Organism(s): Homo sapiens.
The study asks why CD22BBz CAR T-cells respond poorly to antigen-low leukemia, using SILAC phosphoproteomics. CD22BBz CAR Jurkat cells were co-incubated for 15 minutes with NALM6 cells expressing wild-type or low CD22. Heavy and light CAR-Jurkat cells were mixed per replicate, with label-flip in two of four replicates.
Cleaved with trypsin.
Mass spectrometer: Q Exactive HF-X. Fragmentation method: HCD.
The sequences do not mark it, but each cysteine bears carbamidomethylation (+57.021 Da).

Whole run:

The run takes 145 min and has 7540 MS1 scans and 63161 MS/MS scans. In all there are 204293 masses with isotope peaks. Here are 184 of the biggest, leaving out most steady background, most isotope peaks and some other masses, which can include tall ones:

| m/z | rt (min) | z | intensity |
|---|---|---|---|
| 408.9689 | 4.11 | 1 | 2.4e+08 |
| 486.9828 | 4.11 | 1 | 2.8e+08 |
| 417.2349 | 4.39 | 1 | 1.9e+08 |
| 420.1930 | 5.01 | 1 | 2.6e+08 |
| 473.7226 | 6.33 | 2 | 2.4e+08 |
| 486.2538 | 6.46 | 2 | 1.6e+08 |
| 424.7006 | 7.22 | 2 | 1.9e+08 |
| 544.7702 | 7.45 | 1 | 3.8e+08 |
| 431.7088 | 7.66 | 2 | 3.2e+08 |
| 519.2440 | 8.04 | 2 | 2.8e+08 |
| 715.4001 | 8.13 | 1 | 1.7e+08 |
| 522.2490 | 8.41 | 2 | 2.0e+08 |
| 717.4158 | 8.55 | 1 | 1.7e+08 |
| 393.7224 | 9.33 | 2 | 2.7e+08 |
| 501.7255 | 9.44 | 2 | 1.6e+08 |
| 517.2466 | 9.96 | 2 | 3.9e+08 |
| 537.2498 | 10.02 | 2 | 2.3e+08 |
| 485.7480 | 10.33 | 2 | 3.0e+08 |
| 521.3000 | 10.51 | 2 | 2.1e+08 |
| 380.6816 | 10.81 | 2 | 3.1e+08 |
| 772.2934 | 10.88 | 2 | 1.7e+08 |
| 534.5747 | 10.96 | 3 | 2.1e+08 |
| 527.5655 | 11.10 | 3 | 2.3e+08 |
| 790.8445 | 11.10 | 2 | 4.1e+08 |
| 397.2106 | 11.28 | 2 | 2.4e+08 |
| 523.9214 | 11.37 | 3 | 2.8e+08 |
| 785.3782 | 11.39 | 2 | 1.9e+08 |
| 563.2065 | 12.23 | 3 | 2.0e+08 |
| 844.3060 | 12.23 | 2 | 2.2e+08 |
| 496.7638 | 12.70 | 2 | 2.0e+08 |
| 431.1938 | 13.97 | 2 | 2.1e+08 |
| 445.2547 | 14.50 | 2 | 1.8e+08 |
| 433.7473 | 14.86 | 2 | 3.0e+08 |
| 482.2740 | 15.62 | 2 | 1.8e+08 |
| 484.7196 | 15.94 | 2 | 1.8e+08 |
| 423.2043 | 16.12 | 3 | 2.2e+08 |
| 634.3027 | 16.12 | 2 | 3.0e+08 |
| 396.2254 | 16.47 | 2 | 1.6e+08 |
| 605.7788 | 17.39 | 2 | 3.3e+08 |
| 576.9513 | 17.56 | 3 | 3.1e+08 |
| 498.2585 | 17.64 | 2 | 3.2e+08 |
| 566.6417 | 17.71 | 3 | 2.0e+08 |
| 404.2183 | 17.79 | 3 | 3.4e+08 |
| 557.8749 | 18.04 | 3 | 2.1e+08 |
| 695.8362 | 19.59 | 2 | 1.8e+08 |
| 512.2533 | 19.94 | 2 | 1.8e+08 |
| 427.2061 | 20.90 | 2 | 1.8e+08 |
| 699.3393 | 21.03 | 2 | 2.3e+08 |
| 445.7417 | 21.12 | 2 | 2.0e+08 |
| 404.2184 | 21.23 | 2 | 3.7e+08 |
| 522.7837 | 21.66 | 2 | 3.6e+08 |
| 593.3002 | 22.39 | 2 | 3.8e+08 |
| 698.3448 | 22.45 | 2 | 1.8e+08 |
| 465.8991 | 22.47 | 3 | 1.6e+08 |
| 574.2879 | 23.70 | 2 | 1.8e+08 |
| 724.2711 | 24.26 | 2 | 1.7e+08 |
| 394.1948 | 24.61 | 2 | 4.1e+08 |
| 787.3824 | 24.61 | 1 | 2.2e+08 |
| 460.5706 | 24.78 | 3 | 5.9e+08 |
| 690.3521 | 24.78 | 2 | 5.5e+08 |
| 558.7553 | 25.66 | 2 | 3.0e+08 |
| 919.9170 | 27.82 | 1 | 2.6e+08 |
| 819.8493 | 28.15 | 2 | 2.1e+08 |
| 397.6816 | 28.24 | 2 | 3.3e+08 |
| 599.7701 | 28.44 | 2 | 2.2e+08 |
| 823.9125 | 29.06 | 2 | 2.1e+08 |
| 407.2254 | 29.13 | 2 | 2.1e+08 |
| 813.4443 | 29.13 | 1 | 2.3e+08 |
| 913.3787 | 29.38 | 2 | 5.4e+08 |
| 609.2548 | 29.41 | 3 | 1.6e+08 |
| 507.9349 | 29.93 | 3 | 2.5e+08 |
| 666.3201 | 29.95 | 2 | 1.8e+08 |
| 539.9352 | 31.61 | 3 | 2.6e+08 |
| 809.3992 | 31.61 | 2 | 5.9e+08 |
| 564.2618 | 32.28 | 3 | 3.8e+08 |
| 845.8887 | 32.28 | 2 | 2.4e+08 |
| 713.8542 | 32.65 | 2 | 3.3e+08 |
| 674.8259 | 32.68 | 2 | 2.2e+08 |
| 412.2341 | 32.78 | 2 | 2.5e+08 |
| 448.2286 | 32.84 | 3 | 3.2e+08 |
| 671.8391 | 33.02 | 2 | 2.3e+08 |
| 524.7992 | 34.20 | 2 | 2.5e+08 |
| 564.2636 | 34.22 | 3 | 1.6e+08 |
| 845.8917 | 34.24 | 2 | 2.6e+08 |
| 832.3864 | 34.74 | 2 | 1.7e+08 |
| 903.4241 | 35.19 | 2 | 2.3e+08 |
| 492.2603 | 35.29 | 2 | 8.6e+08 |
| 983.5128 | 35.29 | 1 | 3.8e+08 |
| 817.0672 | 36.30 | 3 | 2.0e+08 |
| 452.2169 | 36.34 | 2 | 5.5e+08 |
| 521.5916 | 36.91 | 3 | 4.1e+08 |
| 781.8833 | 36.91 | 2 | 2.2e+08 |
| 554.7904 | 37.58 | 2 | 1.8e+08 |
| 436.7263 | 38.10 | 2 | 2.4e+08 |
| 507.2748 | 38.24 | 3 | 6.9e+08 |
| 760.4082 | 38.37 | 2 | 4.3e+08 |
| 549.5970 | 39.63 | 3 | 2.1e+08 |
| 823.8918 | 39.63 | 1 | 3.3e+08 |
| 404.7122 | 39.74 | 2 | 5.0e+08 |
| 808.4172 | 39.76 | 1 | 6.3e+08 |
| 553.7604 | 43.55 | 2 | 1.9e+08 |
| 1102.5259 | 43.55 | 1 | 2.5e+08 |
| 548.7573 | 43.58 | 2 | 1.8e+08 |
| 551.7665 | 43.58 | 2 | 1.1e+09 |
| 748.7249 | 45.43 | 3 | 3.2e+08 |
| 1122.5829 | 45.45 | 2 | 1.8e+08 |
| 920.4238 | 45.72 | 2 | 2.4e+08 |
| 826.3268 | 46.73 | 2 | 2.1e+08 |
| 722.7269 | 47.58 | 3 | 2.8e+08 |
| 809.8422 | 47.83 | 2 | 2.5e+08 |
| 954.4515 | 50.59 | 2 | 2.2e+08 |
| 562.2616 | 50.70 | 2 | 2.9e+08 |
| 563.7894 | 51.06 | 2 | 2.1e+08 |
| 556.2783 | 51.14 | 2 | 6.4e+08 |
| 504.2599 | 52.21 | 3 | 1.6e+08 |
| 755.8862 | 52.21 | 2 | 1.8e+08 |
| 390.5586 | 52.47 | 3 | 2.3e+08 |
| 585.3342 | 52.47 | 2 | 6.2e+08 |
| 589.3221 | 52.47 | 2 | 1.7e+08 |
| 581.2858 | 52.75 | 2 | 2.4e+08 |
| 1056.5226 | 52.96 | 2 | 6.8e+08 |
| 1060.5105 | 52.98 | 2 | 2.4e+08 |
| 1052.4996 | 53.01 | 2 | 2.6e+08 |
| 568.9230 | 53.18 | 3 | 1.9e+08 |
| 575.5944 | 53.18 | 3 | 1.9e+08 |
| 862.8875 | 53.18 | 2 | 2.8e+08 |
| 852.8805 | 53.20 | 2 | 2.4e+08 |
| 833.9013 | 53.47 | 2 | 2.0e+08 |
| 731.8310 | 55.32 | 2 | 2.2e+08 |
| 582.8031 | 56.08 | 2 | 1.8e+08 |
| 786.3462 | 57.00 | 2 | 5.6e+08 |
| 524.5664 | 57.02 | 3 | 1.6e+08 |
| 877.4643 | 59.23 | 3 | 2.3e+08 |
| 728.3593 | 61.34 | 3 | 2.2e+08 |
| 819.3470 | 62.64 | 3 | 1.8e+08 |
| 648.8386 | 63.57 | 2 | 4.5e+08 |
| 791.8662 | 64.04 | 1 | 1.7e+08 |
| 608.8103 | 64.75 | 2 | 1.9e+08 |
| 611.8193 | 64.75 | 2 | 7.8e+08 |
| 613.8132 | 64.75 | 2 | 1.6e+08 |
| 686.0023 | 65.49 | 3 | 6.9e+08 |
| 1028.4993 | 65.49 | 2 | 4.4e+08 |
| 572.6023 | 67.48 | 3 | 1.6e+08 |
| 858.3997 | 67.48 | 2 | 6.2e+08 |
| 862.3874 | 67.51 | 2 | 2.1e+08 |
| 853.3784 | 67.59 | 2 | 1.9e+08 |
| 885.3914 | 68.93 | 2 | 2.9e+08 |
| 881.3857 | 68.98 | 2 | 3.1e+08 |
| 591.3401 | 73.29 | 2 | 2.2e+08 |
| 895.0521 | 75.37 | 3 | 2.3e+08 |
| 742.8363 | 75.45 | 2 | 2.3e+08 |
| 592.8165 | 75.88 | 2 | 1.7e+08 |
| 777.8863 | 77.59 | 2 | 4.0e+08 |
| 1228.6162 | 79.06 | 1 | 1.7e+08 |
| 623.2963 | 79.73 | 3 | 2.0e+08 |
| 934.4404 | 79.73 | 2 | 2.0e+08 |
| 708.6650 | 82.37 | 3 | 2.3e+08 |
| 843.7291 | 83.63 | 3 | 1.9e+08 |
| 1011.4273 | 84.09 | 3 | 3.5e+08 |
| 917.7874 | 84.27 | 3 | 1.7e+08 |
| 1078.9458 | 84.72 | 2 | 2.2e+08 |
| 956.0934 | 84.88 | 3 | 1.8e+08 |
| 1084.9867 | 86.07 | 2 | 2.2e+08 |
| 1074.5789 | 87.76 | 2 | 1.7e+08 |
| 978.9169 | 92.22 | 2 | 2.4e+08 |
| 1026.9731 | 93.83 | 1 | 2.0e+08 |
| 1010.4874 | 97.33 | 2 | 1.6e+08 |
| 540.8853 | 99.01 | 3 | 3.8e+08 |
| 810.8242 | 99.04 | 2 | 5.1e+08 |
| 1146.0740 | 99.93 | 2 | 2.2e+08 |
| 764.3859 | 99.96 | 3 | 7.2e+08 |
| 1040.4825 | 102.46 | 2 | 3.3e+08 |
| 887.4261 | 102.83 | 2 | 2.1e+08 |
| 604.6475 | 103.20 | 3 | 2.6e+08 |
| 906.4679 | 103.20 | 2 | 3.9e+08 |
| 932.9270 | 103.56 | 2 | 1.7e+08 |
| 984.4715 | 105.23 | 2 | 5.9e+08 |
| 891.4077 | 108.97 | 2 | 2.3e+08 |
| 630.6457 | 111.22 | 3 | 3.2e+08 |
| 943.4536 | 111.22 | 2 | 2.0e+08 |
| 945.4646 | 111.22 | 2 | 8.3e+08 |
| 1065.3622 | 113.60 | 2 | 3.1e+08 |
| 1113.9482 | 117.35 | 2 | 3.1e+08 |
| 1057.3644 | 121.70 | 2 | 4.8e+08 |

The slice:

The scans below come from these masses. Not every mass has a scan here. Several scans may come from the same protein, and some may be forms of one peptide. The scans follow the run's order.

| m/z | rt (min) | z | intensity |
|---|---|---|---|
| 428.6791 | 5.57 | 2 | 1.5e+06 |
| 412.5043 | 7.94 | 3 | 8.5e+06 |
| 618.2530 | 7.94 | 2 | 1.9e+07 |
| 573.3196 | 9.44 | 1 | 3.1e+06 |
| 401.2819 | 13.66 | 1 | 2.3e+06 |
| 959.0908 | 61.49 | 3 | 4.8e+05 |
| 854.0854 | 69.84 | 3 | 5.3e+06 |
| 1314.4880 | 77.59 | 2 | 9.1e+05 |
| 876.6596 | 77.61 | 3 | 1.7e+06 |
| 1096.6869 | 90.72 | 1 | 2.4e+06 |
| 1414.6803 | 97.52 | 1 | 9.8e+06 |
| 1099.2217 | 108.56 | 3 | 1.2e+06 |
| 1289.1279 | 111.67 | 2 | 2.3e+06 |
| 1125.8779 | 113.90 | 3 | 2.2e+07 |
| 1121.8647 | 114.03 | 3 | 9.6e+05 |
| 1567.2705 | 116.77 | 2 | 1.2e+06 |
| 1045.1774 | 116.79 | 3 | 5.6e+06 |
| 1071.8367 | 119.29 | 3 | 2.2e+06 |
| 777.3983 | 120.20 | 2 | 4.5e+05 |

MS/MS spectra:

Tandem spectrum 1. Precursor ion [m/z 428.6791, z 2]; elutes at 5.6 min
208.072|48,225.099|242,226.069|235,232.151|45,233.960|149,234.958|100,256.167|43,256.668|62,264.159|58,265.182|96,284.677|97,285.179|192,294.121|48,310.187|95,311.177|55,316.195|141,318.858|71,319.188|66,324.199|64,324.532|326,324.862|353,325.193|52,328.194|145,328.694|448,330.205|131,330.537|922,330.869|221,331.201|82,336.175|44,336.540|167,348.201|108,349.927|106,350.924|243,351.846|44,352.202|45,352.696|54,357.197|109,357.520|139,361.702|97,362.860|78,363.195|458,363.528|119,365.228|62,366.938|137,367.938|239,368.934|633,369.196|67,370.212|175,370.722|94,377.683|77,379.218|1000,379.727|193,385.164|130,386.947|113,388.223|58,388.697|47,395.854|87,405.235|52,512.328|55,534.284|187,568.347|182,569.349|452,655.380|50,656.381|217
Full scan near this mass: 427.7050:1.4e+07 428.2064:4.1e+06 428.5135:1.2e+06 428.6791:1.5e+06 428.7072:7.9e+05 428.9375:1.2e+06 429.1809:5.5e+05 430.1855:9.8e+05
Identified fragments:
b2+: 225.10
y6-H3PO4+: 534.28
y7++: 385.16
y3+: 265.18
b3-H3PO4+: 294.12
y7-H3PO4++: 336.18
Leading candidate: SHS(ph)AEGGK(+4)
Confidence: weak, 55%

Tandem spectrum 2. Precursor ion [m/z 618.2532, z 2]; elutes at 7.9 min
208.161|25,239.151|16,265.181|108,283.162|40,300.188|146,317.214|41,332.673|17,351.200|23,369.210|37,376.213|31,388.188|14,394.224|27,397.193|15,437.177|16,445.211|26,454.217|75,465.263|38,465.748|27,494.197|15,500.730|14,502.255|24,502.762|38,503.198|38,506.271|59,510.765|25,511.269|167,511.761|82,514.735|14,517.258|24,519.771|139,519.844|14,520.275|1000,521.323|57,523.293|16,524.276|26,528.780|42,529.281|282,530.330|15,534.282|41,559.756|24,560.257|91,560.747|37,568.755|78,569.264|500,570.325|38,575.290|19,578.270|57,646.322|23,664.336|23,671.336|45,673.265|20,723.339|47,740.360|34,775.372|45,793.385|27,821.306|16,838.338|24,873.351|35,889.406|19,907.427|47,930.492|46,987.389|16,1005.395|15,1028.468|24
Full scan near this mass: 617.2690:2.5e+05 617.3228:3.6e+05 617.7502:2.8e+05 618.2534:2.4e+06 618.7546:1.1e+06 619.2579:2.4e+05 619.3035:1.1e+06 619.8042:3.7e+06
Identified fragments:
prec-H3PO4++: 569.26
b2+: 300.19
y3+: 265.18
b4-H3PO4+: 506.27
y7-H3PO4+: 671.34
y6-H3PO4+: 534.28
b2-NH3+: 283.16
y5+: 465.26
b3-H3PO4+: 369.21
b7-H3PO4+: 873.35
y4-H2O+: 376.21
y4+: 394.22
y2+: 208.16
y8-H3PO4+: 838.34
b5-H3PO4+: 673.27
b7-H3PO4++: 437.18
b9-H3PO4+: 987.39
b9-H3PO4++: 494.20
y9-H3PO4++: 500.73
Leading candidate: HR(+6)S(ph)HS(ph)AEGGK(+4)
Confidence: very strong, 99%

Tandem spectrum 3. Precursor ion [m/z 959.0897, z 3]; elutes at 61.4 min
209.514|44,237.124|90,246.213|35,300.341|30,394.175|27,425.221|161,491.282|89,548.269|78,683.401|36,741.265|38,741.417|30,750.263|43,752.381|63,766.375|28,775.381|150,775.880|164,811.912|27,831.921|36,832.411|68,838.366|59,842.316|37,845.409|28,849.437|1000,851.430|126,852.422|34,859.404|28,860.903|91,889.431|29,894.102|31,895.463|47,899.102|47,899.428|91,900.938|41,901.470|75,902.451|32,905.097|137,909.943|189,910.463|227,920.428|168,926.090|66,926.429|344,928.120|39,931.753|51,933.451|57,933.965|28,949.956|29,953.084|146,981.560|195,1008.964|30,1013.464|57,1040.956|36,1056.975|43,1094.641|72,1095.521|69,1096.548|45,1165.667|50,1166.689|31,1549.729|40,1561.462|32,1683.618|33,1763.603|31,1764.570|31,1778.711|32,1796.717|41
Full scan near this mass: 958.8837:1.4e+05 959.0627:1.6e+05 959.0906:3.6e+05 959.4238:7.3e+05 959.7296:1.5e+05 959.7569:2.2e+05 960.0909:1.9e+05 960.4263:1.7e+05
Identified fragments:
y7+: 849.44
prec-H3PO4+++: 926.43
y8+: 981.56
y7++: 425.22
prec-H2O+++: 953.08
y8++: 491.28
y9+: 1094.64
y7-NH3+: 832.41
y6+: 752.38
b13-H3PO4++: 750.26
b16-H3PO4+: 1796.72
b15-H3PO4++: 842.32
y12++: 683.40
internal IK(+4): 246.21
b15-H2O+: 1763.60
Leading candidate: EDS(ph)M(ox)EDR(+6)GEEDDSLAIK(+4)PPQQMSR(+6)
Confidence: strong, 85%

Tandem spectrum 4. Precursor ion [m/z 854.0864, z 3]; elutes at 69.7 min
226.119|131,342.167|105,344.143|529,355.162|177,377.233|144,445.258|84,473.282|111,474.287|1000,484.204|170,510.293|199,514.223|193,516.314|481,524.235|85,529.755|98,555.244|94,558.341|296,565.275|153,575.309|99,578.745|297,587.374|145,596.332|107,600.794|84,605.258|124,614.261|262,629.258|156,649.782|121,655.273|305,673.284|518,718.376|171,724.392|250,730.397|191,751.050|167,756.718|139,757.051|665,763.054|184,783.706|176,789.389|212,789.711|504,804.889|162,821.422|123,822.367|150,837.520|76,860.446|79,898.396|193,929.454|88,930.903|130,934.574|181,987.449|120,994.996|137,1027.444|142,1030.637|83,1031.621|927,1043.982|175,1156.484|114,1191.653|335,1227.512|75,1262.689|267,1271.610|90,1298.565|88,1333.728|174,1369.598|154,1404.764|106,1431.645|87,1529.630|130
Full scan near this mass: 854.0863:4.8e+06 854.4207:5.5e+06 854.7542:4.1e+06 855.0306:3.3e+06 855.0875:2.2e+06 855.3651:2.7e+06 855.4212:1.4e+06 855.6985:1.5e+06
Identified fragments: no assignments
Leading candidate: unknown

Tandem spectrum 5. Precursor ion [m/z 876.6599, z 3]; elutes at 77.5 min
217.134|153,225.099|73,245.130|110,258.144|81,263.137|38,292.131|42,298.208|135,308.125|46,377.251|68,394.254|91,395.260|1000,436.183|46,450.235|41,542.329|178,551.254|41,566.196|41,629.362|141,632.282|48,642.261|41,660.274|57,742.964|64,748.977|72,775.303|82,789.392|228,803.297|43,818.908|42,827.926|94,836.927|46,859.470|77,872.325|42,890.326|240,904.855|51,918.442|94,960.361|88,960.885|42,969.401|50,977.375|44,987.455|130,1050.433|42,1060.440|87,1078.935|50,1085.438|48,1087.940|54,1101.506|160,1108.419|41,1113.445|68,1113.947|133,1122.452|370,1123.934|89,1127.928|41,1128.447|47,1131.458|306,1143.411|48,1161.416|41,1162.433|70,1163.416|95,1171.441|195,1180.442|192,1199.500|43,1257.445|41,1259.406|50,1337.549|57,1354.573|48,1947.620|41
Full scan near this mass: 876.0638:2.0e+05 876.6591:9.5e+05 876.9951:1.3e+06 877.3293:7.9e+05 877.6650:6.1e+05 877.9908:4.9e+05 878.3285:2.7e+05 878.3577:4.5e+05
Identified fragments:
y3+: 395.26
y6+: 789.39
y20-H3PO4++: 1180.44
y4+: 542.33
y9-H3PO4+: 1101.51
y5+: 629.36
y2+: 298.21
y8-H3PO4+: 987.46
y7+: 918.44
b10+: 1060.44
b3+: 258.14
y3-H2O+: 377.25
y8+: 1085.44
internal SGYQ: 436.18
internal SGY: 308.13
y9-H3PO4++: 551.25
y18-H3PO4++: 1108.42
Leading candidate: AVSGYQSHDDS(ph)SDNS(ph)ECSFPFK(+4)
Confidence: weak, 60%
Also possible: AVSGYQSHDDSS(ph)DNS(ph)ECSFPFK(+4) [very weak, 35%]
The fragments leave the site open.

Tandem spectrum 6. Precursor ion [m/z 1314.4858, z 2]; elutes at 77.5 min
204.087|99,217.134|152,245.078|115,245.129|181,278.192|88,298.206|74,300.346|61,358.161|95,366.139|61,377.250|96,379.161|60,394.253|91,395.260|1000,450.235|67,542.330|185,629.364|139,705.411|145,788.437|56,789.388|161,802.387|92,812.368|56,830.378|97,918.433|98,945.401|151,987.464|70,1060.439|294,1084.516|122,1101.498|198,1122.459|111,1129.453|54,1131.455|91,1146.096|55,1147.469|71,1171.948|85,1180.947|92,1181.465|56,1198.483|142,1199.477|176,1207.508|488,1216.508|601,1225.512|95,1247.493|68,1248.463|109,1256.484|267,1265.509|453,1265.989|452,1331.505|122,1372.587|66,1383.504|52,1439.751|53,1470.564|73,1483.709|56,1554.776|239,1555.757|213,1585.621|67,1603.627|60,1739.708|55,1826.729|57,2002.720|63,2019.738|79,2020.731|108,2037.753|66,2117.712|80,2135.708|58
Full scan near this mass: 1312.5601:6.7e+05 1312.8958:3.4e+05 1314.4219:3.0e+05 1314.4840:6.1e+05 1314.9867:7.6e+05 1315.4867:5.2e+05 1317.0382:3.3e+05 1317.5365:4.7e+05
Identified fragments:
y3+: 395.26
b12-H3PO4+: 1216.51
prec-H3PO4++: 1265.51
b10+: 1060.44
y9-H3PO4+: 1101.50
y4+: 542.33
internal FP: 245.13
y9+: 1199.48
y6+: 789.39
internal FP-CO: 217.13
b9+: 945.40
y5+: 629.36
b13-H3PO4+: 1331.51
y7+: 918.43
b8+: 830.38
y3-H2O+: 377.25
a8+: 802.39
y2+: 298.21
y12-H3PO4+: 1470.56
b11+: 1147.47
y8-H3PO4+: 987.46
internal YQS: 379.16
b19-H3PO4+: 2135.71
y9-H2O+: 1181.47
b8-H2O+: 812.37
b11-H2O+: 1129.45
y11-H3PO4+: 1383.50
Leading candidate: AVSGYQSHDDSS(ph)DNS(ph)ECSFPFK(+4)
Confidence: strong, 90%
Also possible: AVSGYQSHDDS(ph)SDNS(ph)ECSFPFK(+4) [very weak, 10%]
The fragments leave the site open.

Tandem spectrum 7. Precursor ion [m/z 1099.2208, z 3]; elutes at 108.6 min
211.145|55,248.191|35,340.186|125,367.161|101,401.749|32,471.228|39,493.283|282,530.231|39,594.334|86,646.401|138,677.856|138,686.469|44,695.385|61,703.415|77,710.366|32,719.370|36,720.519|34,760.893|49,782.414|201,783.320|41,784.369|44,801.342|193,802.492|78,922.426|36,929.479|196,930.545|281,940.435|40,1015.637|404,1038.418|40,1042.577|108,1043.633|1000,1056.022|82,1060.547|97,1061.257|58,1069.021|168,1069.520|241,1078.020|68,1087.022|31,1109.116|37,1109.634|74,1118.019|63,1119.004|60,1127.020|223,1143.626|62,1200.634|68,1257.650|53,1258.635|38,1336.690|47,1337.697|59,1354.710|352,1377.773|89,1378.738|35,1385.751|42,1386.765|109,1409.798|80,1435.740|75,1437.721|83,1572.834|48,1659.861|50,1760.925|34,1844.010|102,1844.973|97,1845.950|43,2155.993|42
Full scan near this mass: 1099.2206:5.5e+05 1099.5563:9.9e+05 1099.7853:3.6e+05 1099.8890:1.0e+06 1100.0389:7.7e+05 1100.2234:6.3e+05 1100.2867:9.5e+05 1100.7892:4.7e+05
Identified fragments:
b10+: 1043.63
a10+: 1015.64
y14+: 1354.71
y5+: 493.28
b9+: 930.55
y22++: 1127.02
y8+: 782.41
y9+: 929.48
b6+: 646.40
y14++: 677.86
y10+: 1042.58
internal PPGD: 367.16
y6+: 594.33
y15-H3PO4+: 1437.72
b14+: 1409.80
b8+: 802.49
b7+: 703.42
y22-H3PO4++: 1078.02
y12+: 1200.63
y22-H2O++: 1118.02
y11+: 1143.63
y7+: 695.39
y14-NH3+: 1337.70
internal LP: 211.15
y13+: 1257.65
b16+: 1659.86
b15+: 1572.83
y14-H2O+: 1336.69
y21+: 2155.99
y15-H3PO4++: 719.37
b17+: 1760.93
b8++: 401.75
Leading candidate: R(+6)VVLGDGVQLPPGDYSTT(ph)PGGTLFSTTPGGTR(+6)
Confidence: strong, 90%
Also possible: R(+6)VVLGDGVQLPPGDYS(ph)TTPGGTLFSTTPGGTR(+6) [very weak, 5%]
The fragments leave the site open.

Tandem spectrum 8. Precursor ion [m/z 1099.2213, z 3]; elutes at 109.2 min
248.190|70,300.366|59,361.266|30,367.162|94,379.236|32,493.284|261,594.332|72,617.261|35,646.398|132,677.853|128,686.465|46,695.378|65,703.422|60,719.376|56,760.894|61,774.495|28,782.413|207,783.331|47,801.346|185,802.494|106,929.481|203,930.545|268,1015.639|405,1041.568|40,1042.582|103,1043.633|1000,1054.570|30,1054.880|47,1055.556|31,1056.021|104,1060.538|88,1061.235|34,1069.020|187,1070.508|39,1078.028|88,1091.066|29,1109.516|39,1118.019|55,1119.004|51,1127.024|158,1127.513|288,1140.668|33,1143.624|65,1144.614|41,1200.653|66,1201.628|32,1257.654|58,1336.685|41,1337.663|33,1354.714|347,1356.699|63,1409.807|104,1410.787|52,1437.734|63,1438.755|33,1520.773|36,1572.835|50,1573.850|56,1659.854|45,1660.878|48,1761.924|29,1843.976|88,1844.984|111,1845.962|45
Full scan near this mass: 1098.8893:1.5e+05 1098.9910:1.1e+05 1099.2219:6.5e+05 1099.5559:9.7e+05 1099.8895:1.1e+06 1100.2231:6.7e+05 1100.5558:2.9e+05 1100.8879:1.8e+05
The same precursor as scan 7. Recurring here: that scan's y9+, y10+, y11+, y12+, y13+, y14+, y14++ and y22++.
Identified fragments:
b10+: 1043.63
a10+: 1015.64
y14+: 1354.71
b9+: 930.55
y5+: 493.28
y8+: 782.41
y9+: 929.48
y22++: 1127.02
b6+: 646.40
y14++: 677.85
b18-H3PO4+ iso1: 1844.98
b8+: 802.49
b14+: 1409.81
y10+: 1042.58
internal PPGD: 367.16
b18-H3PO4+: 1843.98
y22-H3PO4++: 1078.03
y6+: 594.33
y12+: 1200.65
y11+: 1143.62
y7+: 695.38
y15-H3PO4+: 1437.73
b7+: 703.42
y13+: 1257.65
y15-H3PO4++: 719.38
b15+ iso1: 1573.85
y22-H2O++: 1118.02
b15+: 1572.84
b16+: 1659.85
y14-H2O+: 1336.69
internal PPGDYS: 617.26
b11+: 1140.67
y14-NH3+: 1337.66
b3+: 361.27
a8+: 774.50
Leading candidate: R(+6)VVLGDGVQLPPGDYSTT(ph)PGGTLFSTTPGGTR(+6)
Confidence: strong, 90%
Also possible: R(+6)VVLGDGVQLPPGDYS(ph)TTPGGTLFSTTPGGTR(+6) [very weak, 5%]
The fragments leave the site open.

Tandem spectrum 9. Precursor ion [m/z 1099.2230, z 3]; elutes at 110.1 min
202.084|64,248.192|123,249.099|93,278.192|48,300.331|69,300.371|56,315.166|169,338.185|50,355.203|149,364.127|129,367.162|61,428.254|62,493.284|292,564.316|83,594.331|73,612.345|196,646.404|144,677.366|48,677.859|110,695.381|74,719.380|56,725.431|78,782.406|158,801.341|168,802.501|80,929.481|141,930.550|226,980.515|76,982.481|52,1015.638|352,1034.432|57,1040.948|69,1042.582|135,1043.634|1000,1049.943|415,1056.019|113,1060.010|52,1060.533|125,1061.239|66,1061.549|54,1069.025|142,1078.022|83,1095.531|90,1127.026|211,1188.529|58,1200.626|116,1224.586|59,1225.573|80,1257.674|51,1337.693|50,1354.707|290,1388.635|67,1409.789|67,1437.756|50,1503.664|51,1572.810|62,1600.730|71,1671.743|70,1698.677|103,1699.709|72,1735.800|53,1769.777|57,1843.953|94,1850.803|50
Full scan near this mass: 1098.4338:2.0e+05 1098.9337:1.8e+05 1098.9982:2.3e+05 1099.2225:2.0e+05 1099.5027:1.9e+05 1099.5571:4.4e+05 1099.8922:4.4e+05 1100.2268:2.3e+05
The same precursor as scan 8. Shared peaks include that scan's y8+, y9+, y10+, y12+, y13+, y14+, y14++ and y22++.
Identified fragments:
b10+: 1043.63
a10+: 1015.64
y5+: 493.28
y14+: 1354.71
b9+: 930.55
y22++: 1127.03
y8+: 782.41
b6+: 646.40
y9+: 929.48
y10+: 1042.58
y12+: 1200.63
y14++: 677.86
b18-H3PO4+: 1843.95
y22-H3PO4++: 1078.02
b8+: 802.50
y7+: 695.38
y6+: 594.33
b14+: 1409.79
internal PPGD: 367.16
y15-H3PO4++: 719.38
y13+: 1257.67
y14-NH3+: 1337.69
y15-H3PO4+: 1437.76
y7-H2O+: 677.37
Leading candidate: R(+6)VVLGDGVQLPPGDYSTT(ph)PGGTLFSTTPGGTR(+6)
Confidence: moderate, 70%
Also possible: R(+6)VVLGDGVQLPPGDYS(ph)TTPGGTLFSTTPGGTR(+6) [very weak, 15%]
The fragments leave the site open.

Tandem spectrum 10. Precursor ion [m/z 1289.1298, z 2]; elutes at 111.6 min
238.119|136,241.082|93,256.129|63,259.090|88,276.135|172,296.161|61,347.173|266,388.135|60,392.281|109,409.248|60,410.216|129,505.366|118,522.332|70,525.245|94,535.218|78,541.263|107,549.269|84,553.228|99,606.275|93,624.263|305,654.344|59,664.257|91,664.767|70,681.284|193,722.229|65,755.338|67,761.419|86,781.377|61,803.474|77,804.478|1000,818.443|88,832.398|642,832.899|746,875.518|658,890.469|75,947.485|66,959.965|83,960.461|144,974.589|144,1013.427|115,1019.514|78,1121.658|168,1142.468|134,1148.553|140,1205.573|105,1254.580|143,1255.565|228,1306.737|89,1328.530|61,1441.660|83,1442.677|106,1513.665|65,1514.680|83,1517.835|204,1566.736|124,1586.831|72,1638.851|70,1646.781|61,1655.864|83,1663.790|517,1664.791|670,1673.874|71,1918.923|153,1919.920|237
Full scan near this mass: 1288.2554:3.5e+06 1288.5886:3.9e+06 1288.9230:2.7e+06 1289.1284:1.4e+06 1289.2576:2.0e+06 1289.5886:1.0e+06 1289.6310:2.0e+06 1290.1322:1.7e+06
Identified fragments:
y7+: 804.48
y8+: 875.52
b3+: 347.17
y14+: 1517.84
b2+: 276.14
y10+: 1121.66
y9+: 974.59
internal APS-H2O: 238.12
y4+: 505.37
y3+: 392.28
internal PSDIQ: 541.26
y12+: 1306.74
y16-H3PO4+: 1673.87
internal APS: 256.13
b12+: 1328.53
Leading candidate: FQALSMQSS(ph)PNGQFVAPSDIQLK(+4)
Confidence: moderate, 80%
Also possible: FQALSMQS(ph)SPNGQFVAPSDIQLK(+4) [very weak, 15%]
The fragments leave the site open.

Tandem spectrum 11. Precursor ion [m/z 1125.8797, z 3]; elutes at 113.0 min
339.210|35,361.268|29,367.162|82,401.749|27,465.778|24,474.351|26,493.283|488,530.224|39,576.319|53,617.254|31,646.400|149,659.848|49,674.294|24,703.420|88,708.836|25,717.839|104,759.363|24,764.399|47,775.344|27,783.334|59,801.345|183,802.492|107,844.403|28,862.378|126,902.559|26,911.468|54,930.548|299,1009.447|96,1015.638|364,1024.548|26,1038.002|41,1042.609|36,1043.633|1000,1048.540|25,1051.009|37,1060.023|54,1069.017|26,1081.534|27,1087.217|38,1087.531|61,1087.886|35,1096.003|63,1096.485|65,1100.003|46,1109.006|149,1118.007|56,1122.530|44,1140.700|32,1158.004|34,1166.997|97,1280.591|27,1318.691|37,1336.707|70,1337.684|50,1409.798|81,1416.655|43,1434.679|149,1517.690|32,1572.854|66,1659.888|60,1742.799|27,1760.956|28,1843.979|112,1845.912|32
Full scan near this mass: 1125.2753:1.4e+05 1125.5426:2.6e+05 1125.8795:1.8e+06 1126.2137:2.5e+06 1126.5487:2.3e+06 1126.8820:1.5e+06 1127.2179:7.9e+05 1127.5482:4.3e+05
Compared with scan 8, this peptide measures about 79.98 Da heavier. The peaks in common include scan 8's b7+, b8+, b9+, b10+, b14+, b15+, b16+ and y5+. Moved by the same mass: that scan's y6+ to 674.29, y7+ to 775.34, y8+ to 862.38, y9+ to 1009.45, y14+ to 1434.68.
Identified fragments:
b10+: 1043.63
y5+: 493.28
a10+: 1015.64
b9+: 930.55
y14+: 1434.68
b6+: 646.40
y8+: 862.38
b18-H3PO4+: 1843.98
b8+: 802.49
y14++: 717.84
y22++: 1167.00
y9+: 1009.45
b7+: 703.42
internal PPGD: 367.16
b14+: 1409.80
y14-H3PO4+: 1336.71
b15+: 1572.85
b16+: 1659.89
y22-H3PO4++: 1118.01
y9-H3PO4+: 911.47
y6-H3PO4+: 576.32
y8-H3PO4+: 764.40
y10+: 1122.53
y14-H2O+: 1416.66
internal PPGDY: 530.22
y3+: 339.21
y22-H2O++: 1158.00
internal PPGDYS: 617.25
b3+: 361.27
y7+: 775.34
y12+: 1280.59
b8++: 401.75
y10-H3PO4+: 1024.55
b4+: 474.35
a9+: 902.56
y14-H2O++: 708.84
y6+: 674.29
y15-H3PO4++: 759.36
b9++: 465.78
Leading candidate: R(+6)VVLGDGVQLPPGDYSTT(ph)PGGTLFSTT(ph)PGGTR(+6)
Confidence: strong, 95%

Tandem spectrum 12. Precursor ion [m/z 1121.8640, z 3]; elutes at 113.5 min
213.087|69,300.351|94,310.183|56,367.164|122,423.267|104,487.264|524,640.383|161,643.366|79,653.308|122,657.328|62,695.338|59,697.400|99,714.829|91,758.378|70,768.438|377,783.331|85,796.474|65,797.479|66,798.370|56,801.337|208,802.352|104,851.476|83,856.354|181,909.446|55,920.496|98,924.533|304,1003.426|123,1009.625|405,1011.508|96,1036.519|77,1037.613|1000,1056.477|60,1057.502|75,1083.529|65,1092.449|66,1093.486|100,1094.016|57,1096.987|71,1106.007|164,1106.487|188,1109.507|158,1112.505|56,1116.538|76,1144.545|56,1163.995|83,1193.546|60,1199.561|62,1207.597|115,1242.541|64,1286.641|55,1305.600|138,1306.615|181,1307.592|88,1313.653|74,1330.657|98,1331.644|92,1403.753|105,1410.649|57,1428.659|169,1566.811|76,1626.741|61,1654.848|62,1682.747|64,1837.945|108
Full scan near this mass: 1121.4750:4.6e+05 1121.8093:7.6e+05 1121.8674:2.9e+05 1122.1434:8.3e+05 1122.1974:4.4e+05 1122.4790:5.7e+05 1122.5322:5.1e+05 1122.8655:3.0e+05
Identified fragments:
b10+: 1037.61
y5+: 487.26
a10+: 1009.63
b9+: 924.53
y8+: 856.35
y14+: 1428.66
b6+: 640.38
y9+: 1003.43
internal PPGD: 367.16
b18-H3PO4+: 1837.95
b14+: 1403.75
b7+: 697.40
y14-H3PO4+: 1330.66
y14++: 714.83
y22++: 1164.00
b15+: 1566.81
y8-H3PO4+: 758.38
b8+ iso1: 797.48
b8+: 796.47
y11-H2O+: 1199.56
y14-H2O+: 1410.65
Leading candidate: RVVLGDGVQLPPGDYSTT(ph)PGGTLFSTT(ph)PGGTR
Confidence: very weak, 35%
Also possible: RVVLGDGVQLPPGDYS(ph)TTPGGTLFSTT(ph)PGGTR [very weak, 15%]; RVVLGDGVQLPPGDYSTT(ph)PGGTLFS(ph)TTPGGTR [very weak, 10%]; RVVLGDGVQLPPGDYSTT(ph)PGGTLFST(ph)TPGGTR [very weak, 5%]
The fragments leave the site open.

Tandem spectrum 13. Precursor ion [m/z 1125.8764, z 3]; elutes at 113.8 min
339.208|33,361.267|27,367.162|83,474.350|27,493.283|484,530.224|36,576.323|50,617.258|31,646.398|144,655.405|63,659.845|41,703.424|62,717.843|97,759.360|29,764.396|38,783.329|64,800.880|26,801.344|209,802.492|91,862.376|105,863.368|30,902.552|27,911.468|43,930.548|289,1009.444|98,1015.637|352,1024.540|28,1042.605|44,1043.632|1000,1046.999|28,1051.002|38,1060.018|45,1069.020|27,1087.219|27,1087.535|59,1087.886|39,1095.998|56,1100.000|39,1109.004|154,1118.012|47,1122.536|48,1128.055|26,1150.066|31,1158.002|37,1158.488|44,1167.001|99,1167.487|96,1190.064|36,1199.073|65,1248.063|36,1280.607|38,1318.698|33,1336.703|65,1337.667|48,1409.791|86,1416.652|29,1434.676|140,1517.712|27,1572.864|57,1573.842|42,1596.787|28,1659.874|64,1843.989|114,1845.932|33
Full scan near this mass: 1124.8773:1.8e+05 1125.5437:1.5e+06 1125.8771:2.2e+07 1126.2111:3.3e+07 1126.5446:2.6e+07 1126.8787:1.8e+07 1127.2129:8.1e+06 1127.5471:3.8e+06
The same precursor as scan 11. Recurring here: scan 11's y5+, y8+, y9+, y10+, y12+, y14+, y14++ and y22++.
Identified fragments:
b10+: 1043.63
y5+: 493.28
a10+: 1015.64
b9+: 930.55
b6+: 646.40
y14+: 1434.68
b18-H3PO4+: 1843.99
y8+: 862.38
y22++: 1167.00
y9+: 1009.44
y14++: 717.84
b8+: 802.49
b14+: 1409.79
internal PPGD: 367.16
y14-H3PO4+: 1336.70
b16+: 1659.87
b7+: 703.42
b15+: 1572.86
y6-H3PO4+: 576.32
y10+: 1122.54
y22-H3PO4++: 1118.01
y22-NH3++: 1158.49
y9-H3PO4+: 911.47
y8-H3PO4+: 764.40
y12+: 1280.61
y22-H2O++: 1158.00
internal PPGDY: 530.22
y3+: 339.21
internal PPGDYS: 617.26
y15-H3PO4++: 759.36
y14-H2O+: 1416.65
y10-H3PO4+: 1024.54
y15-H3PO4+: 1517.71
b4+: 474.35
b3+: 361.27
a9+: 902.55
Leading candidate: R(+6)VVLGDGVQLPPGDYSTT(ph)PGGTLFSTT(ph)PGGTR(+6)
Confidence: strong, 85%
Also possible: R(+6)VVLGDGVQLPPGDYSTT(ph)PGGTLFS(ph)TTPGGTR(+6) [very weak, 10%]
The fragments leave the site open.

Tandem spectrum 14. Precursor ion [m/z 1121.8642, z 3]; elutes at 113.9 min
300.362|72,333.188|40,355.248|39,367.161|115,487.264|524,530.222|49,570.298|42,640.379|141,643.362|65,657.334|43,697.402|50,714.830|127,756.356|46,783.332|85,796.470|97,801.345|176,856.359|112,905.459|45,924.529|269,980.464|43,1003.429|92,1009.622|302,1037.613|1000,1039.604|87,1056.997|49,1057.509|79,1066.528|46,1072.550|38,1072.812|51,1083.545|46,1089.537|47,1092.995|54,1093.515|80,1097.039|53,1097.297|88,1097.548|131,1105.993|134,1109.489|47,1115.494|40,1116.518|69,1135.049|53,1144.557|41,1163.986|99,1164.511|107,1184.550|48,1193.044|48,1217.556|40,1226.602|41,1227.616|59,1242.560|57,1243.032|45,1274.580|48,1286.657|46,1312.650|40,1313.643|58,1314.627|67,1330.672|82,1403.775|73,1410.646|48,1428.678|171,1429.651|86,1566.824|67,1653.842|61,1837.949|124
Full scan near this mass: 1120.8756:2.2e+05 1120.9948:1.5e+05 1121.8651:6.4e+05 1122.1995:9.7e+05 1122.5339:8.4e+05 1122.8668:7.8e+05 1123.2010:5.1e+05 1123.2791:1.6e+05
Identified fragments:
b10+: 1037.61
y5+: 487.26
a10+: 1009.62
b9+: 924.53
b6+: 640.38
y14++: 714.83
b18-H3PO4+: 1837.95
internal PPGD: 367.16
y8+: 856.36
y22++: 1163.99
b8+: 796.47
y9+: 1003.43
y14-H3PO4+: 1330.67
b14+: 1403.78
y10+: 1116.52
b15+: 1566.82
b7+: 697.40
y14-H2O+: 1410.65
y12+: 1274.58
y15-H3PO4++: 756.36
y9-H3PO4+: 905.46
y6-H3PO4+: 570.30
y11+: 1217.56
y3+: 333.19
b3+: 355.25
Leading candidate: RVVLGDGVQLPPGDYSTT(ph)PGGTLFSTT(ph)PGGTR
Confidence: moderate, 70%
Also possible: RVVLGDGVQLPPGDYS(ph)TTPGGTLFSTT(ph)PGGTR [very weak, 10%]; RVVLGDGVQLPPGDYSTT(ph)PGGTLFS(ph)TTPGGTR [very weak, 5%]
The fragments leave the site open.

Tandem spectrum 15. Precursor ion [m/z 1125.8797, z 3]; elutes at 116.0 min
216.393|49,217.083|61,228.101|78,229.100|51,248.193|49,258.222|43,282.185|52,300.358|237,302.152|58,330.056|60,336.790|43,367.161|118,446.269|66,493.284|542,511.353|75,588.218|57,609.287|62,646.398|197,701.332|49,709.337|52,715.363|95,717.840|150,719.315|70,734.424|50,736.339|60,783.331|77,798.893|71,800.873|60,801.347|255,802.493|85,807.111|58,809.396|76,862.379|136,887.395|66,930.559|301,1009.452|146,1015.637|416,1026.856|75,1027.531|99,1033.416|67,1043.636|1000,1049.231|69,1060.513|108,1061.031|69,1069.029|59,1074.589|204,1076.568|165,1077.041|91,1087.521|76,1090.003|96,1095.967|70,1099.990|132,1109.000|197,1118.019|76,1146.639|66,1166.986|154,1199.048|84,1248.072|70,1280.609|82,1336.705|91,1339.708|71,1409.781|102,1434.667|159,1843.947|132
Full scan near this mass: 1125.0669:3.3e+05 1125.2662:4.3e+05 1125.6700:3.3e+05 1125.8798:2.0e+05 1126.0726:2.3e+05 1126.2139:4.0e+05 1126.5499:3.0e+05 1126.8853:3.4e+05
Identified fragments:
b10+: 1043.64
y5+: 493.28
a10+: 1015.64
b9+: 930.56
b6+: 646.40
y14+: 1434.67
y22++: 1166.99
y14++: 717.84
y9+: 1009.45
y8+: 862.38
b18-H3PO4+: 1843.95
internal PPGD: 367.16
b14+: 1409.78
b21++: 1077.04
y14-H3PO4+: 1336.71
b8+: 802.49
y12+: 1280.61
y22-H3PO4++: 1118.02
y2+: 282.19
y14-NH3++: 709.34
Leading candidate: R(+6)VVLGDGVQLPPGDYSTT(ph)PGGTLFSTT(ph)PGGTR(+6)
Confidence: very weak, 30%
Also possible: R(+6)VVLGDGVQLPPGDYS(ph)TTPGGTLFSTT(ph)PGGTR(+6) [very weak, 20%]; R(+6)VVLGDGVQLPPGDYSTT(ph)PGGTLFS(ph)TTPGGTR(+6) [very weak, 10%]; R(+6)VVLGDGVQLPPGDYS(ph)TTPGGTLFS(ph)TTPGGTR(+6) [very weak, 5%]
The fragments leave the site open.

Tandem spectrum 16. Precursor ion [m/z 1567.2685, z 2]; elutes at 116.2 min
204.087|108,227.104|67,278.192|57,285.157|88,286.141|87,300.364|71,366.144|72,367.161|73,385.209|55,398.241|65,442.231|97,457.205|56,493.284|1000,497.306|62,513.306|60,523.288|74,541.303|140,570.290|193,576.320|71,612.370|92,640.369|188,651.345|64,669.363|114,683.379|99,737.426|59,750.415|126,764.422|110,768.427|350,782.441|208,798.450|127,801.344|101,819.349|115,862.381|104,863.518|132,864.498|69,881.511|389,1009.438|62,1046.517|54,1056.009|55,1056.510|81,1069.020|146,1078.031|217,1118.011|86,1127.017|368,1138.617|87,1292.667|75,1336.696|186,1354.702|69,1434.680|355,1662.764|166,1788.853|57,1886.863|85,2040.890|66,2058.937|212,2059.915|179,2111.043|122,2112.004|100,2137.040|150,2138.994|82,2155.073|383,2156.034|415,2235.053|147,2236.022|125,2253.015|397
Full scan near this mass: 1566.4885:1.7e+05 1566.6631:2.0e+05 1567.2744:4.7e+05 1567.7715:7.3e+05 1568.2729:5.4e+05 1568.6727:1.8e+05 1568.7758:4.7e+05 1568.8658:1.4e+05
Compared with scan 7, this peptide measures about 162.12 Da lighter. Recurring here: that scan's y5+ and y22++. Shifted by that mass: that scan's b7+ to 541.30 (b6+ here), b8+ to 640.37 (b7+ here), b9+ to 768.43 (b8+ here), b10+ to 881.51 (b9+ here).
Identified fragments:
y5+: 493.28
y22+: 2253.02
b9+: 881.51
y22-H3PO4+: 2155.07
y22++: 1127.02
y14+: 1434.68
b8+: 768.43
y22-H3PO4++: 1078.03
y20+: 2058.94
b7+: 640.37
y14-H3PO4+: 1336.70
b6+: 541.30
b8-H2O+: 750.42
y22-NH3+: 2236.02
y8+: 862.38
a7+: 612.37
internal GVQ: 285.16
internal LGD: 286.14
y22-H2O++: 1118.01
y18+: 1886.86
b6-H2O+: 523.29
internal PPGD: 367.16
y6-H3PO4+: 576.32
b9-NH3+: 864.50
y20-H2O+: 2040.89
internal GVQL: 398.24
y9+: 1009.44
a6+: 513.31
internal VLGD: 385.21
Leading candidate: VVLGDGVQLPPGDYSTTPGGTLFSTT(ph)PGGTR(+6)
Confidence: moderate, 80%
Also possible: VVLGDGVQLPPGDYSTTPGGTLFS(ph)TTPGGTR(+6) [very weak, 5%]
The fragments leave the site open.

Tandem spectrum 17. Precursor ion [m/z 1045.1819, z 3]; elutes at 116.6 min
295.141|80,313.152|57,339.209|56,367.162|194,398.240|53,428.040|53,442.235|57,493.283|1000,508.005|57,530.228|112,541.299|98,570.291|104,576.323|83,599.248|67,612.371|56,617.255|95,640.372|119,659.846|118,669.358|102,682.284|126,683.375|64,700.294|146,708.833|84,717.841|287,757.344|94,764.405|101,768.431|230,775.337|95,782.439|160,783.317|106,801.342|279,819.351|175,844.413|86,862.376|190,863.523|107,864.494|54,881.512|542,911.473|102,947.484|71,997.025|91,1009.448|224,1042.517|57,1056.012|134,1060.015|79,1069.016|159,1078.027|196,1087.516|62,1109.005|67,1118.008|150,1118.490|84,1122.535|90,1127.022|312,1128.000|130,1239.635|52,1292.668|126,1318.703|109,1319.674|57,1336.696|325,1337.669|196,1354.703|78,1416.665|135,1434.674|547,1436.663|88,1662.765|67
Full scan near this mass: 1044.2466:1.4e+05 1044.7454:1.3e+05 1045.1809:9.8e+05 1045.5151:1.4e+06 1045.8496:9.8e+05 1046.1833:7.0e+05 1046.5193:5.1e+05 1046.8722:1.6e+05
Relative to scan 7, this peptide measures about 162.12 Da lighter. The peaks in common include that scan's y5+ and y22++. Shifted by that mass: that scan's b7+ to 541.30 (b6+ here), b8+ to 640.37 (b7+ here), b9+ to 768.43 (b8+ here), b10+ to 881.51 (b9+ here).
Identified fragments:
y5+: 493.28
y14+: 1434.67
b9+: 881.51
y14-H3PO4+: 1336.70
y22++: 1127.02
y14++: 717.84
b8+: 768.43
y9+: 1009.45
y22-H3PO4++: 1078.03
internal PPGD: 367.16
y8+: 862.38
y22-H2O++: 1118.01
y14-H2O+: 1416.67
b7+: 640.37
internal PPGDY: 530.23
y9-H3PO4+: 911.47
y8-H3PO4+: 764.41
b6+: 541.30
internal PPGDYS: 617.26
y10+: 1122.54
y14-H2O++: 708.83
y6-H3PO4+: 576.32
internal TPGG: 313.15
y3+: 339.21
a7+: 612.37
internal GVQL: 398.24
y13-H3PO4+: 1239.64
Leading candidate: VVLGDGVQLPPGDYSTTPGGTLFSTT(ph)PGGTR(+6)
Confidence: moderate, 80%
Also possible: VVLGDGVQLPPGDYSTTPGGTLFST(ph)TPGGTR(+6) [very weak, 5%]
The fragments leave the site open.

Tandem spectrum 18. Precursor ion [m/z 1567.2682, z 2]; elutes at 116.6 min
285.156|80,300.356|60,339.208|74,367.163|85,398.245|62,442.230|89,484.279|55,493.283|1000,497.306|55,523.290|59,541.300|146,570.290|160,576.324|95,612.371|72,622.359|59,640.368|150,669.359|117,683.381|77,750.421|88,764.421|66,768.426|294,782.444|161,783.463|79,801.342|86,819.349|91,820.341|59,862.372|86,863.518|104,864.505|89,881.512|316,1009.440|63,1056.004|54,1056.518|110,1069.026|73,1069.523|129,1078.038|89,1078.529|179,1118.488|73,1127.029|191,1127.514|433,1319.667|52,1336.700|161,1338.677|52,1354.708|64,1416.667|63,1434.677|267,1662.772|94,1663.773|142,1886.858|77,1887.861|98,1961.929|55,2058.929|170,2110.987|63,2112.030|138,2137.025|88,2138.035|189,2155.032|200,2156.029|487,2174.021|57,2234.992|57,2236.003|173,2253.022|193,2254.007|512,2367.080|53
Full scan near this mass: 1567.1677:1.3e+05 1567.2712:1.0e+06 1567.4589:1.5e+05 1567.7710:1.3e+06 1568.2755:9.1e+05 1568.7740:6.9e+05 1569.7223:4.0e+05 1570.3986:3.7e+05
Relative to scan 7, this peptide measures about 162.12 Da lighter. Shared peaks include scan 7's y5+. Shifted by that mass: that scan's b6+ to 484.28 (b5+ here), b7+ to 541.30 (b6+ here), b8+ to 640.37 (b7+ here), b9+ to 768.43 (b8+ here), b10+ to 881.51 (b9+ here).
Identified fragments:
y5+: 493.28
y22-H3PO4+ iso1: 2156.03
b9+: 881.51
b8+: 768.43
y14+: 1434.68
y22-H3PO4+: 2155.03
y22+: 2253.02
y22-NH3+: 2236.00
y20+: 2058.93
y14-H3PO4+: 1336.70
b7+: 640.37
b6+: 541.30
y18+ iso1: 1887.86
y6-H3PO4+: 576.32
y22-H3PO4++: 1078.04
b8-H2O+: 750.42
y8+: 862.37
internal PPGD: 367.16
internal GVQ: 285.16
y18+: 1886.86
y3+: 339.21
a7+: 612.37
y9+: 1009.44
y14-H2O+: 1416.67
b7-H2O+: 622.36
b6-H2O+: 523.29
y22-H2O+: 2234.99
b5+: 484.28
Leading candidate: VVLGDGVQLPPGDYSTTPGGTLFSTT(ph)PGGTR(+6)
Confidence: moderate, 80%
Also possible: VVLGDGVQLPPGDYSTTPGGTLFS(ph)TTPGGTR(+6) [very weak, 5%]
The fragments leave the site open.

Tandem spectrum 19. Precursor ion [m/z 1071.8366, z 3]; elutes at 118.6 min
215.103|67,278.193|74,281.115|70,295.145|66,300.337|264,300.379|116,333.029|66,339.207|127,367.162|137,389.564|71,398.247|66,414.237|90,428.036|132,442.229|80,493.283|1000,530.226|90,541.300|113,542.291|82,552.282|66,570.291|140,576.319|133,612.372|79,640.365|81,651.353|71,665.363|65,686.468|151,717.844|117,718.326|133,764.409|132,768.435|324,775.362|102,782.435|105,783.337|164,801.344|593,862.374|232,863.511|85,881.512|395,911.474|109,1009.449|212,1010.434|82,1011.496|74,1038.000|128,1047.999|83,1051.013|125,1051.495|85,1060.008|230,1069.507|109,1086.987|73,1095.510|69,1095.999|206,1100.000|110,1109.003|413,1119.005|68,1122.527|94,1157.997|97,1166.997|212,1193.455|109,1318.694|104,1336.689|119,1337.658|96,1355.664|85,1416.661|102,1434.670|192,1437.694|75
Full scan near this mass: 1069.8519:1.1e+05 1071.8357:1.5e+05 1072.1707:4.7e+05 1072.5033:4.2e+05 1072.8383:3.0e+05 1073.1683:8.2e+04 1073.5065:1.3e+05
Identified fragments:
y5+: 493.28
b9+: 881.51
b8+: 768.44
y8+: 862.37
y9+: 1009.45
y22++: 1167.00
y14+: 1434.67
internal PPGD: 367.16
y6-H3PO4+: 576.32
y8-H3PO4+: 764.41
y3+: 339.21
y14-H3PO4+: 1336.69
y14++: 717.84
b6+: 541.30
y9-H3PO4+: 911.47
y14-H2O+: 1416.66
y22-H2O++: 1158.00
y10+: 1122.53
internal PPGDY: 530.23
b9-H2O+: 863.51
b7+: 640.37
a7+: 612.37
Leading candidate: VVLGDGVQLPPGDYSTT(ph)PGGTLFSTT(ph)PGGTR(+6)
Confidence: weak, 45%
Also possible: VVLGDGVQLPPGDYS(ph)TTPGGTLFSTT(ph)PGGTR(+6) [very weak, 25%]; VVLGDGVQLPPGDYST(ph)TPGGTLFSTT(ph)PGGTR(+6) [very weak, 10%]
The fragments leave the site open.

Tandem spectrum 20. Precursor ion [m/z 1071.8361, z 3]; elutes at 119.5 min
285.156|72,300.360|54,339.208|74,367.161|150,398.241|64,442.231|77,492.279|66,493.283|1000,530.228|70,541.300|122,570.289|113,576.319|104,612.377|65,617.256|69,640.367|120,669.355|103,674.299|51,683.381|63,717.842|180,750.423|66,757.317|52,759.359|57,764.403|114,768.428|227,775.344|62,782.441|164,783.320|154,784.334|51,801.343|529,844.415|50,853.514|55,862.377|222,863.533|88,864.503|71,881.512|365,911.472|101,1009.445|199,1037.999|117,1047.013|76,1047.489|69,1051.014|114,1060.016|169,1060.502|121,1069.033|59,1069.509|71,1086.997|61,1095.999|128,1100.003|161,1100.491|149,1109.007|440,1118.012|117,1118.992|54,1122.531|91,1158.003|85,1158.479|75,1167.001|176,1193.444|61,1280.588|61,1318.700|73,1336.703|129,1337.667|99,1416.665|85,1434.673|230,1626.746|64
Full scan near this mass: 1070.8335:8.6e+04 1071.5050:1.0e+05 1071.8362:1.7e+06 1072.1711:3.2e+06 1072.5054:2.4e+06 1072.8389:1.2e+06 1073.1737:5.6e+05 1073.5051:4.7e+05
Relative to scan 13, this peptide measures about 162.12 Da lighter. Shared peaks include that scan's y3+, y5+, y8+, y9+, y10+, y14+, y14++ and y22++. Moved by the same mass: that scan's b7+ to 541.30 (b6+ here), b8+ to 640.37 (b7+ here), b9+ to 768.43 (b8+ here), b10+ to 881.51 (b9+ here).
Identified fragments:
y5+: 493.28
b9+: 881.51
y14+: 1434.67
b8+: 768.43
y8+: 862.38
y9+: 1009.45
y14++: 717.84
y22++: 1167.00
internal PPGD: 367.16
y14-H3PO4+: 1336.70
b6+: 541.30
b7+: 640.37
y22-H3PO4++: 1118.01
y8-H3PO4+: 764.40
y6-H3PO4+: 576.32
y9-H3PO4+: 911.47
y10+: 1122.53
y14-H2O+: 1416.67
y22-NH3++: 1158.48
y3+: 339.21
internal GVQ: 285.16
internal PPGDY: 530.23
internal PPGDYS: 617.26
b8-H2O+: 750.42
a7+: 612.38
internal GVQL: 398.24
y7+: 775.34
y15-H3PO4++: 759.36
a9+: 853.51
y6+: 674.30
Leading candidate: VVLGDGVQLPPGDYSTT(ph)PGGTLFSTT(ph)PGGTR(+6)
Confidence: moderate, 65%
Also possible: VVLGDGVQLPPGDYS(ph)TTPGGTLFSTT(ph)PGGTR(+6) [very weak, 15%]
The fragments leave the site open.

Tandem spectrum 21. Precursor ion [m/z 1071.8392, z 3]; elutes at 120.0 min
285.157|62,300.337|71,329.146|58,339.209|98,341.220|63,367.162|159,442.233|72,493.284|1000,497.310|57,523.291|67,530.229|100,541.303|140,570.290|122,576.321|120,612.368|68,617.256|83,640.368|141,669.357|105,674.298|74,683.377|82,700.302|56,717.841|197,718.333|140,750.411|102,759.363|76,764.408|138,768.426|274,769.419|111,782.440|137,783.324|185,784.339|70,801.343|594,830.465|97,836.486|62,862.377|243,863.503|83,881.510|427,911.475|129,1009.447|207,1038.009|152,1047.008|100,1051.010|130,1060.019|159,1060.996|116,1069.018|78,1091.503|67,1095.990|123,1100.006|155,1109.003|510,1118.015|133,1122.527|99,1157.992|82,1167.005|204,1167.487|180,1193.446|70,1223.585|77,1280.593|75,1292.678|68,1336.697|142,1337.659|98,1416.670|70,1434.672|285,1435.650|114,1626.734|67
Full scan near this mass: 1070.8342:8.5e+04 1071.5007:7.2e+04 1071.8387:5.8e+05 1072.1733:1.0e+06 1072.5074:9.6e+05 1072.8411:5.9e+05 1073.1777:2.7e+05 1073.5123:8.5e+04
Against scan 13, this peptide measures about 162.11 Da lighter. Recurring here: scan 13's y5+, y8+, y9+, y10+, y12+, y14+, y14++ and y22++. Moved by the same mass: scan 13's b7+ to 541.30 (b6+ here), b8+ to 640.37 (b7+ here), b9+ to 768.43 (b8+ here), b10+ to 881.51 (b9+ here).
Identified fragments:
y5+: 493.28
b9+: 881.51
y14+: 1434.67
b8+: 768.43
y8+: 862.38
y9+: 1009.45
y22++: 1167.01
y14++: 717.84
internal PPGD: 367.16
y14-H3PO4+: 1336.70
b7+: 640.37
b6+: 541.30
y8-H3PO4+: 764.41
y22-H3PO4++: 1118.02
y9-H3PO4+: 911.48
y6-H3PO4+: 576.32
b8-H2O+: 750.41
internal PPGDY: 530.23
y10+: 1122.53
y3+: 339.21
internal PPGDYS: 617.26
b9-H2O+: 863.50
y22-H2O++: 1157.99
y11+: 1223.59
y15-H3PO4++: 759.36
y12+: 1280.59
y6+: 674.30
y14-H2O+: 1416.67
a7+: 612.37
b6-H2O+: 523.29
internal VQL: 341.22
internal GVQ: 285.16
internal GDGV: 329.15
Leading candidate: VVLGDGVQLPPGDYSTT(ph)PGGTLFSTT(ph)PGGTR(+6)
Confidence: weak, 60%
Also possible: VVLGDGVQLPPGDYS(ph)TTPGGTLFSTT(ph)PGGTR(+6) [very weak, 20%]
The fragments leave the site open.

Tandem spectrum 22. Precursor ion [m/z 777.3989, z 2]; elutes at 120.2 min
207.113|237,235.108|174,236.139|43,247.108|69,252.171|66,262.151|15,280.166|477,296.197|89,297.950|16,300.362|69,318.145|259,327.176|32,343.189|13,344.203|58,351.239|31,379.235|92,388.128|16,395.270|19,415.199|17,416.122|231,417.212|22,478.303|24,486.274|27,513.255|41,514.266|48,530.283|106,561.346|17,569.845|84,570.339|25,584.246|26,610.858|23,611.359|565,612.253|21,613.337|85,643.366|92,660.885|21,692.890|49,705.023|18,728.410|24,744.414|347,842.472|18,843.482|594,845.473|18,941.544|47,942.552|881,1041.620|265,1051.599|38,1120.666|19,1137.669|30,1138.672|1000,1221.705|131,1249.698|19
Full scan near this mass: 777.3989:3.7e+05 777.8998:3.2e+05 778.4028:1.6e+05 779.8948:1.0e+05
Identified fragments:
y9+: 1138.67
y7+: 942.55
y6+: 843.48
y10-H3PO4++: 611.36
y5+: 744.41
y8+: 1041.62
b3-H3PO4+: 318.15
a2+: 207.11
b3+: 416.12
b2+: 235.11
y10-H3PO4+: 1221.71
y3+: 530.28
y4+: 643.37
internal PVV: 296.20
b6-H3PO4+: 613.34
y9++: 569.85
y2+: 344.20
y11-H3PO4++: 692.89
b5-H3PO4+: 514.27
y3-NH3+: 513.26
y2-NH3+: 327.18
prec-H3PO4++: 728.41
y9-H2O+: 1120.67
b4-H3PO4+: 415.20
a3+: 388.13
Leading candidate: AYT(ph)PVVVTLWYR(+6)
Confidence: very strong, 99%

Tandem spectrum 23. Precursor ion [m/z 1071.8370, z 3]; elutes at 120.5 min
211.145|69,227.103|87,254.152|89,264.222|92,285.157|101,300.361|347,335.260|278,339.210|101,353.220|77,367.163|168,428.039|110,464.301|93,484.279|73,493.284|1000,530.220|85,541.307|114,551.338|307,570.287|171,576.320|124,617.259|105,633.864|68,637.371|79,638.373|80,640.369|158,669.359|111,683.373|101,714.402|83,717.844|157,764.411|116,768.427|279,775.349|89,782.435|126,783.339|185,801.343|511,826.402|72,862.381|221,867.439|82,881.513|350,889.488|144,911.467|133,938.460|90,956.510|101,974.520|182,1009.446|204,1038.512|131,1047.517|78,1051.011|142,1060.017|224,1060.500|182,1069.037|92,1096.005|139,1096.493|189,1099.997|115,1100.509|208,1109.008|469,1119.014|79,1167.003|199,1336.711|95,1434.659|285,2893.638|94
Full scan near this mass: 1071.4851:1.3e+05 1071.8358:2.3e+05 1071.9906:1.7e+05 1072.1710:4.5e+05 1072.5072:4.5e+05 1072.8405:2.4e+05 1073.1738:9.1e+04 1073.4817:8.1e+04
Identified fragments:
y5+: 493.28
b9+: 881.51
b8+: 768.43
y8+: 862.38
y9+: 1009.45
y22++: 1167.00
internal PPGD: 367.16
b7+: 640.37
y14++: 717.84
y9-H3PO4+: 911.47
y6-H3PO4+: 576.32
y8-H3PO4+: 764.41
b6+: 541.31
internal PPGDYS: 617.26
internal GVQ: 285.16
y3+: 339.21
y14-H3PO4+: 1336.71
y7+: 775.35
b5+: 484.28
Leading candidate: VVLGDGVQLPPGDYSTT(ph)PGGTLFSTT(ph)PGGTR(+6)
Confidence: very weak, 35%
Also possible: VVLGDGVQLPPGDYS(ph)TTPGGTLFSTT(ph)PGGTR(+6) [very weak, 35%]; VVLGDGVQLPPGDYST(ph)TPGGTLFSTT(ph)PGGTR(+6) [very weak, 10%]; VVLGDGVQLPPGDY(ph)STTPGGTLFSTT(ph)PGGTR(+6) [very weak, 5%]
The fragments leave the site open.

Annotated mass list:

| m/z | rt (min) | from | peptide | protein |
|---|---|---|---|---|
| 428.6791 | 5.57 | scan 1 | SHS(ph)AEGGK(+4) (uncertain) | CDK11B (or a close relative), if the peptide is right |
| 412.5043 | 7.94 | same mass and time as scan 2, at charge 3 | HR(+6)S(ph)HS(ph)AEGGK(+4) | CDK11B |
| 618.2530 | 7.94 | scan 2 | HR(+6)S(ph)HS(ph)AEGGK(+4) | CDK11B |
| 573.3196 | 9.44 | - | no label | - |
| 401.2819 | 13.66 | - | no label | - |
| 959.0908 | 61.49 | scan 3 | EDS(ph)M(ox)EDR(+6)GEEDDSLAIK(+4)PPQQMSR(+6) | CDK11B (or a close relative) |
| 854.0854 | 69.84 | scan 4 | no label | - |
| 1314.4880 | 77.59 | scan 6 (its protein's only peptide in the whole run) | AVSGYQSHDDSS(ph)DNS(ph)ECSFPFK(+4) (site uncertain) | ZMYM2 (rests on one peptide) |
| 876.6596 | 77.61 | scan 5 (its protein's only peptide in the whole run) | AVSGYQSHDDS(ph)SDNS(ph)ECSFPFK(+4) (site uncertain) | ZMYM2 (rests on one peptide) |
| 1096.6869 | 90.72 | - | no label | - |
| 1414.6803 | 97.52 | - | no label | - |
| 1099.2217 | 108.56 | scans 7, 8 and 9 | R(+6)VVLGDGVQLPPGDYSTT(ph)PGGTLFSTTPGGTR(+6) (site uncertain) | EIF4EBP1 |
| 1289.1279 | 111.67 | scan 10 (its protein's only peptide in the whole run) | FQALSMQSS(ph)PNGQFVAPSDIQLK(+4) (site uncertain) | ZMYM2 (rests on one peptide) |
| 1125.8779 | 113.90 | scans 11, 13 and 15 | R(+6)VVLGDGVQLPPGDYSTT(ph)PGGTLFSTT(ph)PGGTR(+6) | EIF4EBP1 |
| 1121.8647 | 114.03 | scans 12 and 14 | RVVLGDGVQLPPGDYSTT(ph)PGGTLFSTT(ph)PGGTR (site uncertain) | EIF4EBP1 |
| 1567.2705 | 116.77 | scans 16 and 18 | VVLGDGVQLPPGDYSTTPGGTLFSTT(ph)PGGTR(+6) (site uncertain) | EIF4EBP1 |
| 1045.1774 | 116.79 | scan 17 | VVLGDGVQLPPGDYSTTPGGTLFSTT(ph)PGGTR(+6) (site uncertain) | EIF4EBP1 |
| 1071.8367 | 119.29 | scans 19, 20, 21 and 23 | VVLGDGVQLPPGDYSTT(ph)PGGTLFSTT(ph)PGGTR(+6) (site uncertain) | EIF4EBP1 |
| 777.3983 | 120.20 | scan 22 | AYT(ph)PVVVTLWYR(+6) | CDK11B |

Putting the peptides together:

- Scans 2, 3 and 22: 3 peptides of Cyclin-dependent kinase 11B (CDK11B, P21127). These scans cover residues 70-93, 111-120 and 593-604 of its 795 residues. 1 of the peptides could also come from a close relative. Scan 1 may belong here too.
- Scans 5, 6 and 10: 2 peptides of Zinc finger MYM-type protein 2 (ZMYM2, Q9UBW7). These scans cover residues 616-638 and 1050-1071 of its 1377 residues.
- Scans 7, 8, 9, 11, 13, 14, 16, 17, 18, 20 and 23: 2 peptides of Eukaryotic translation initiation factor 4E-binding protein 1 (EIF4EBP1, Q13541). These scans cover residues 20-51 of its 118 residues. Scans 12, 15, 19 and 21 may belong here too.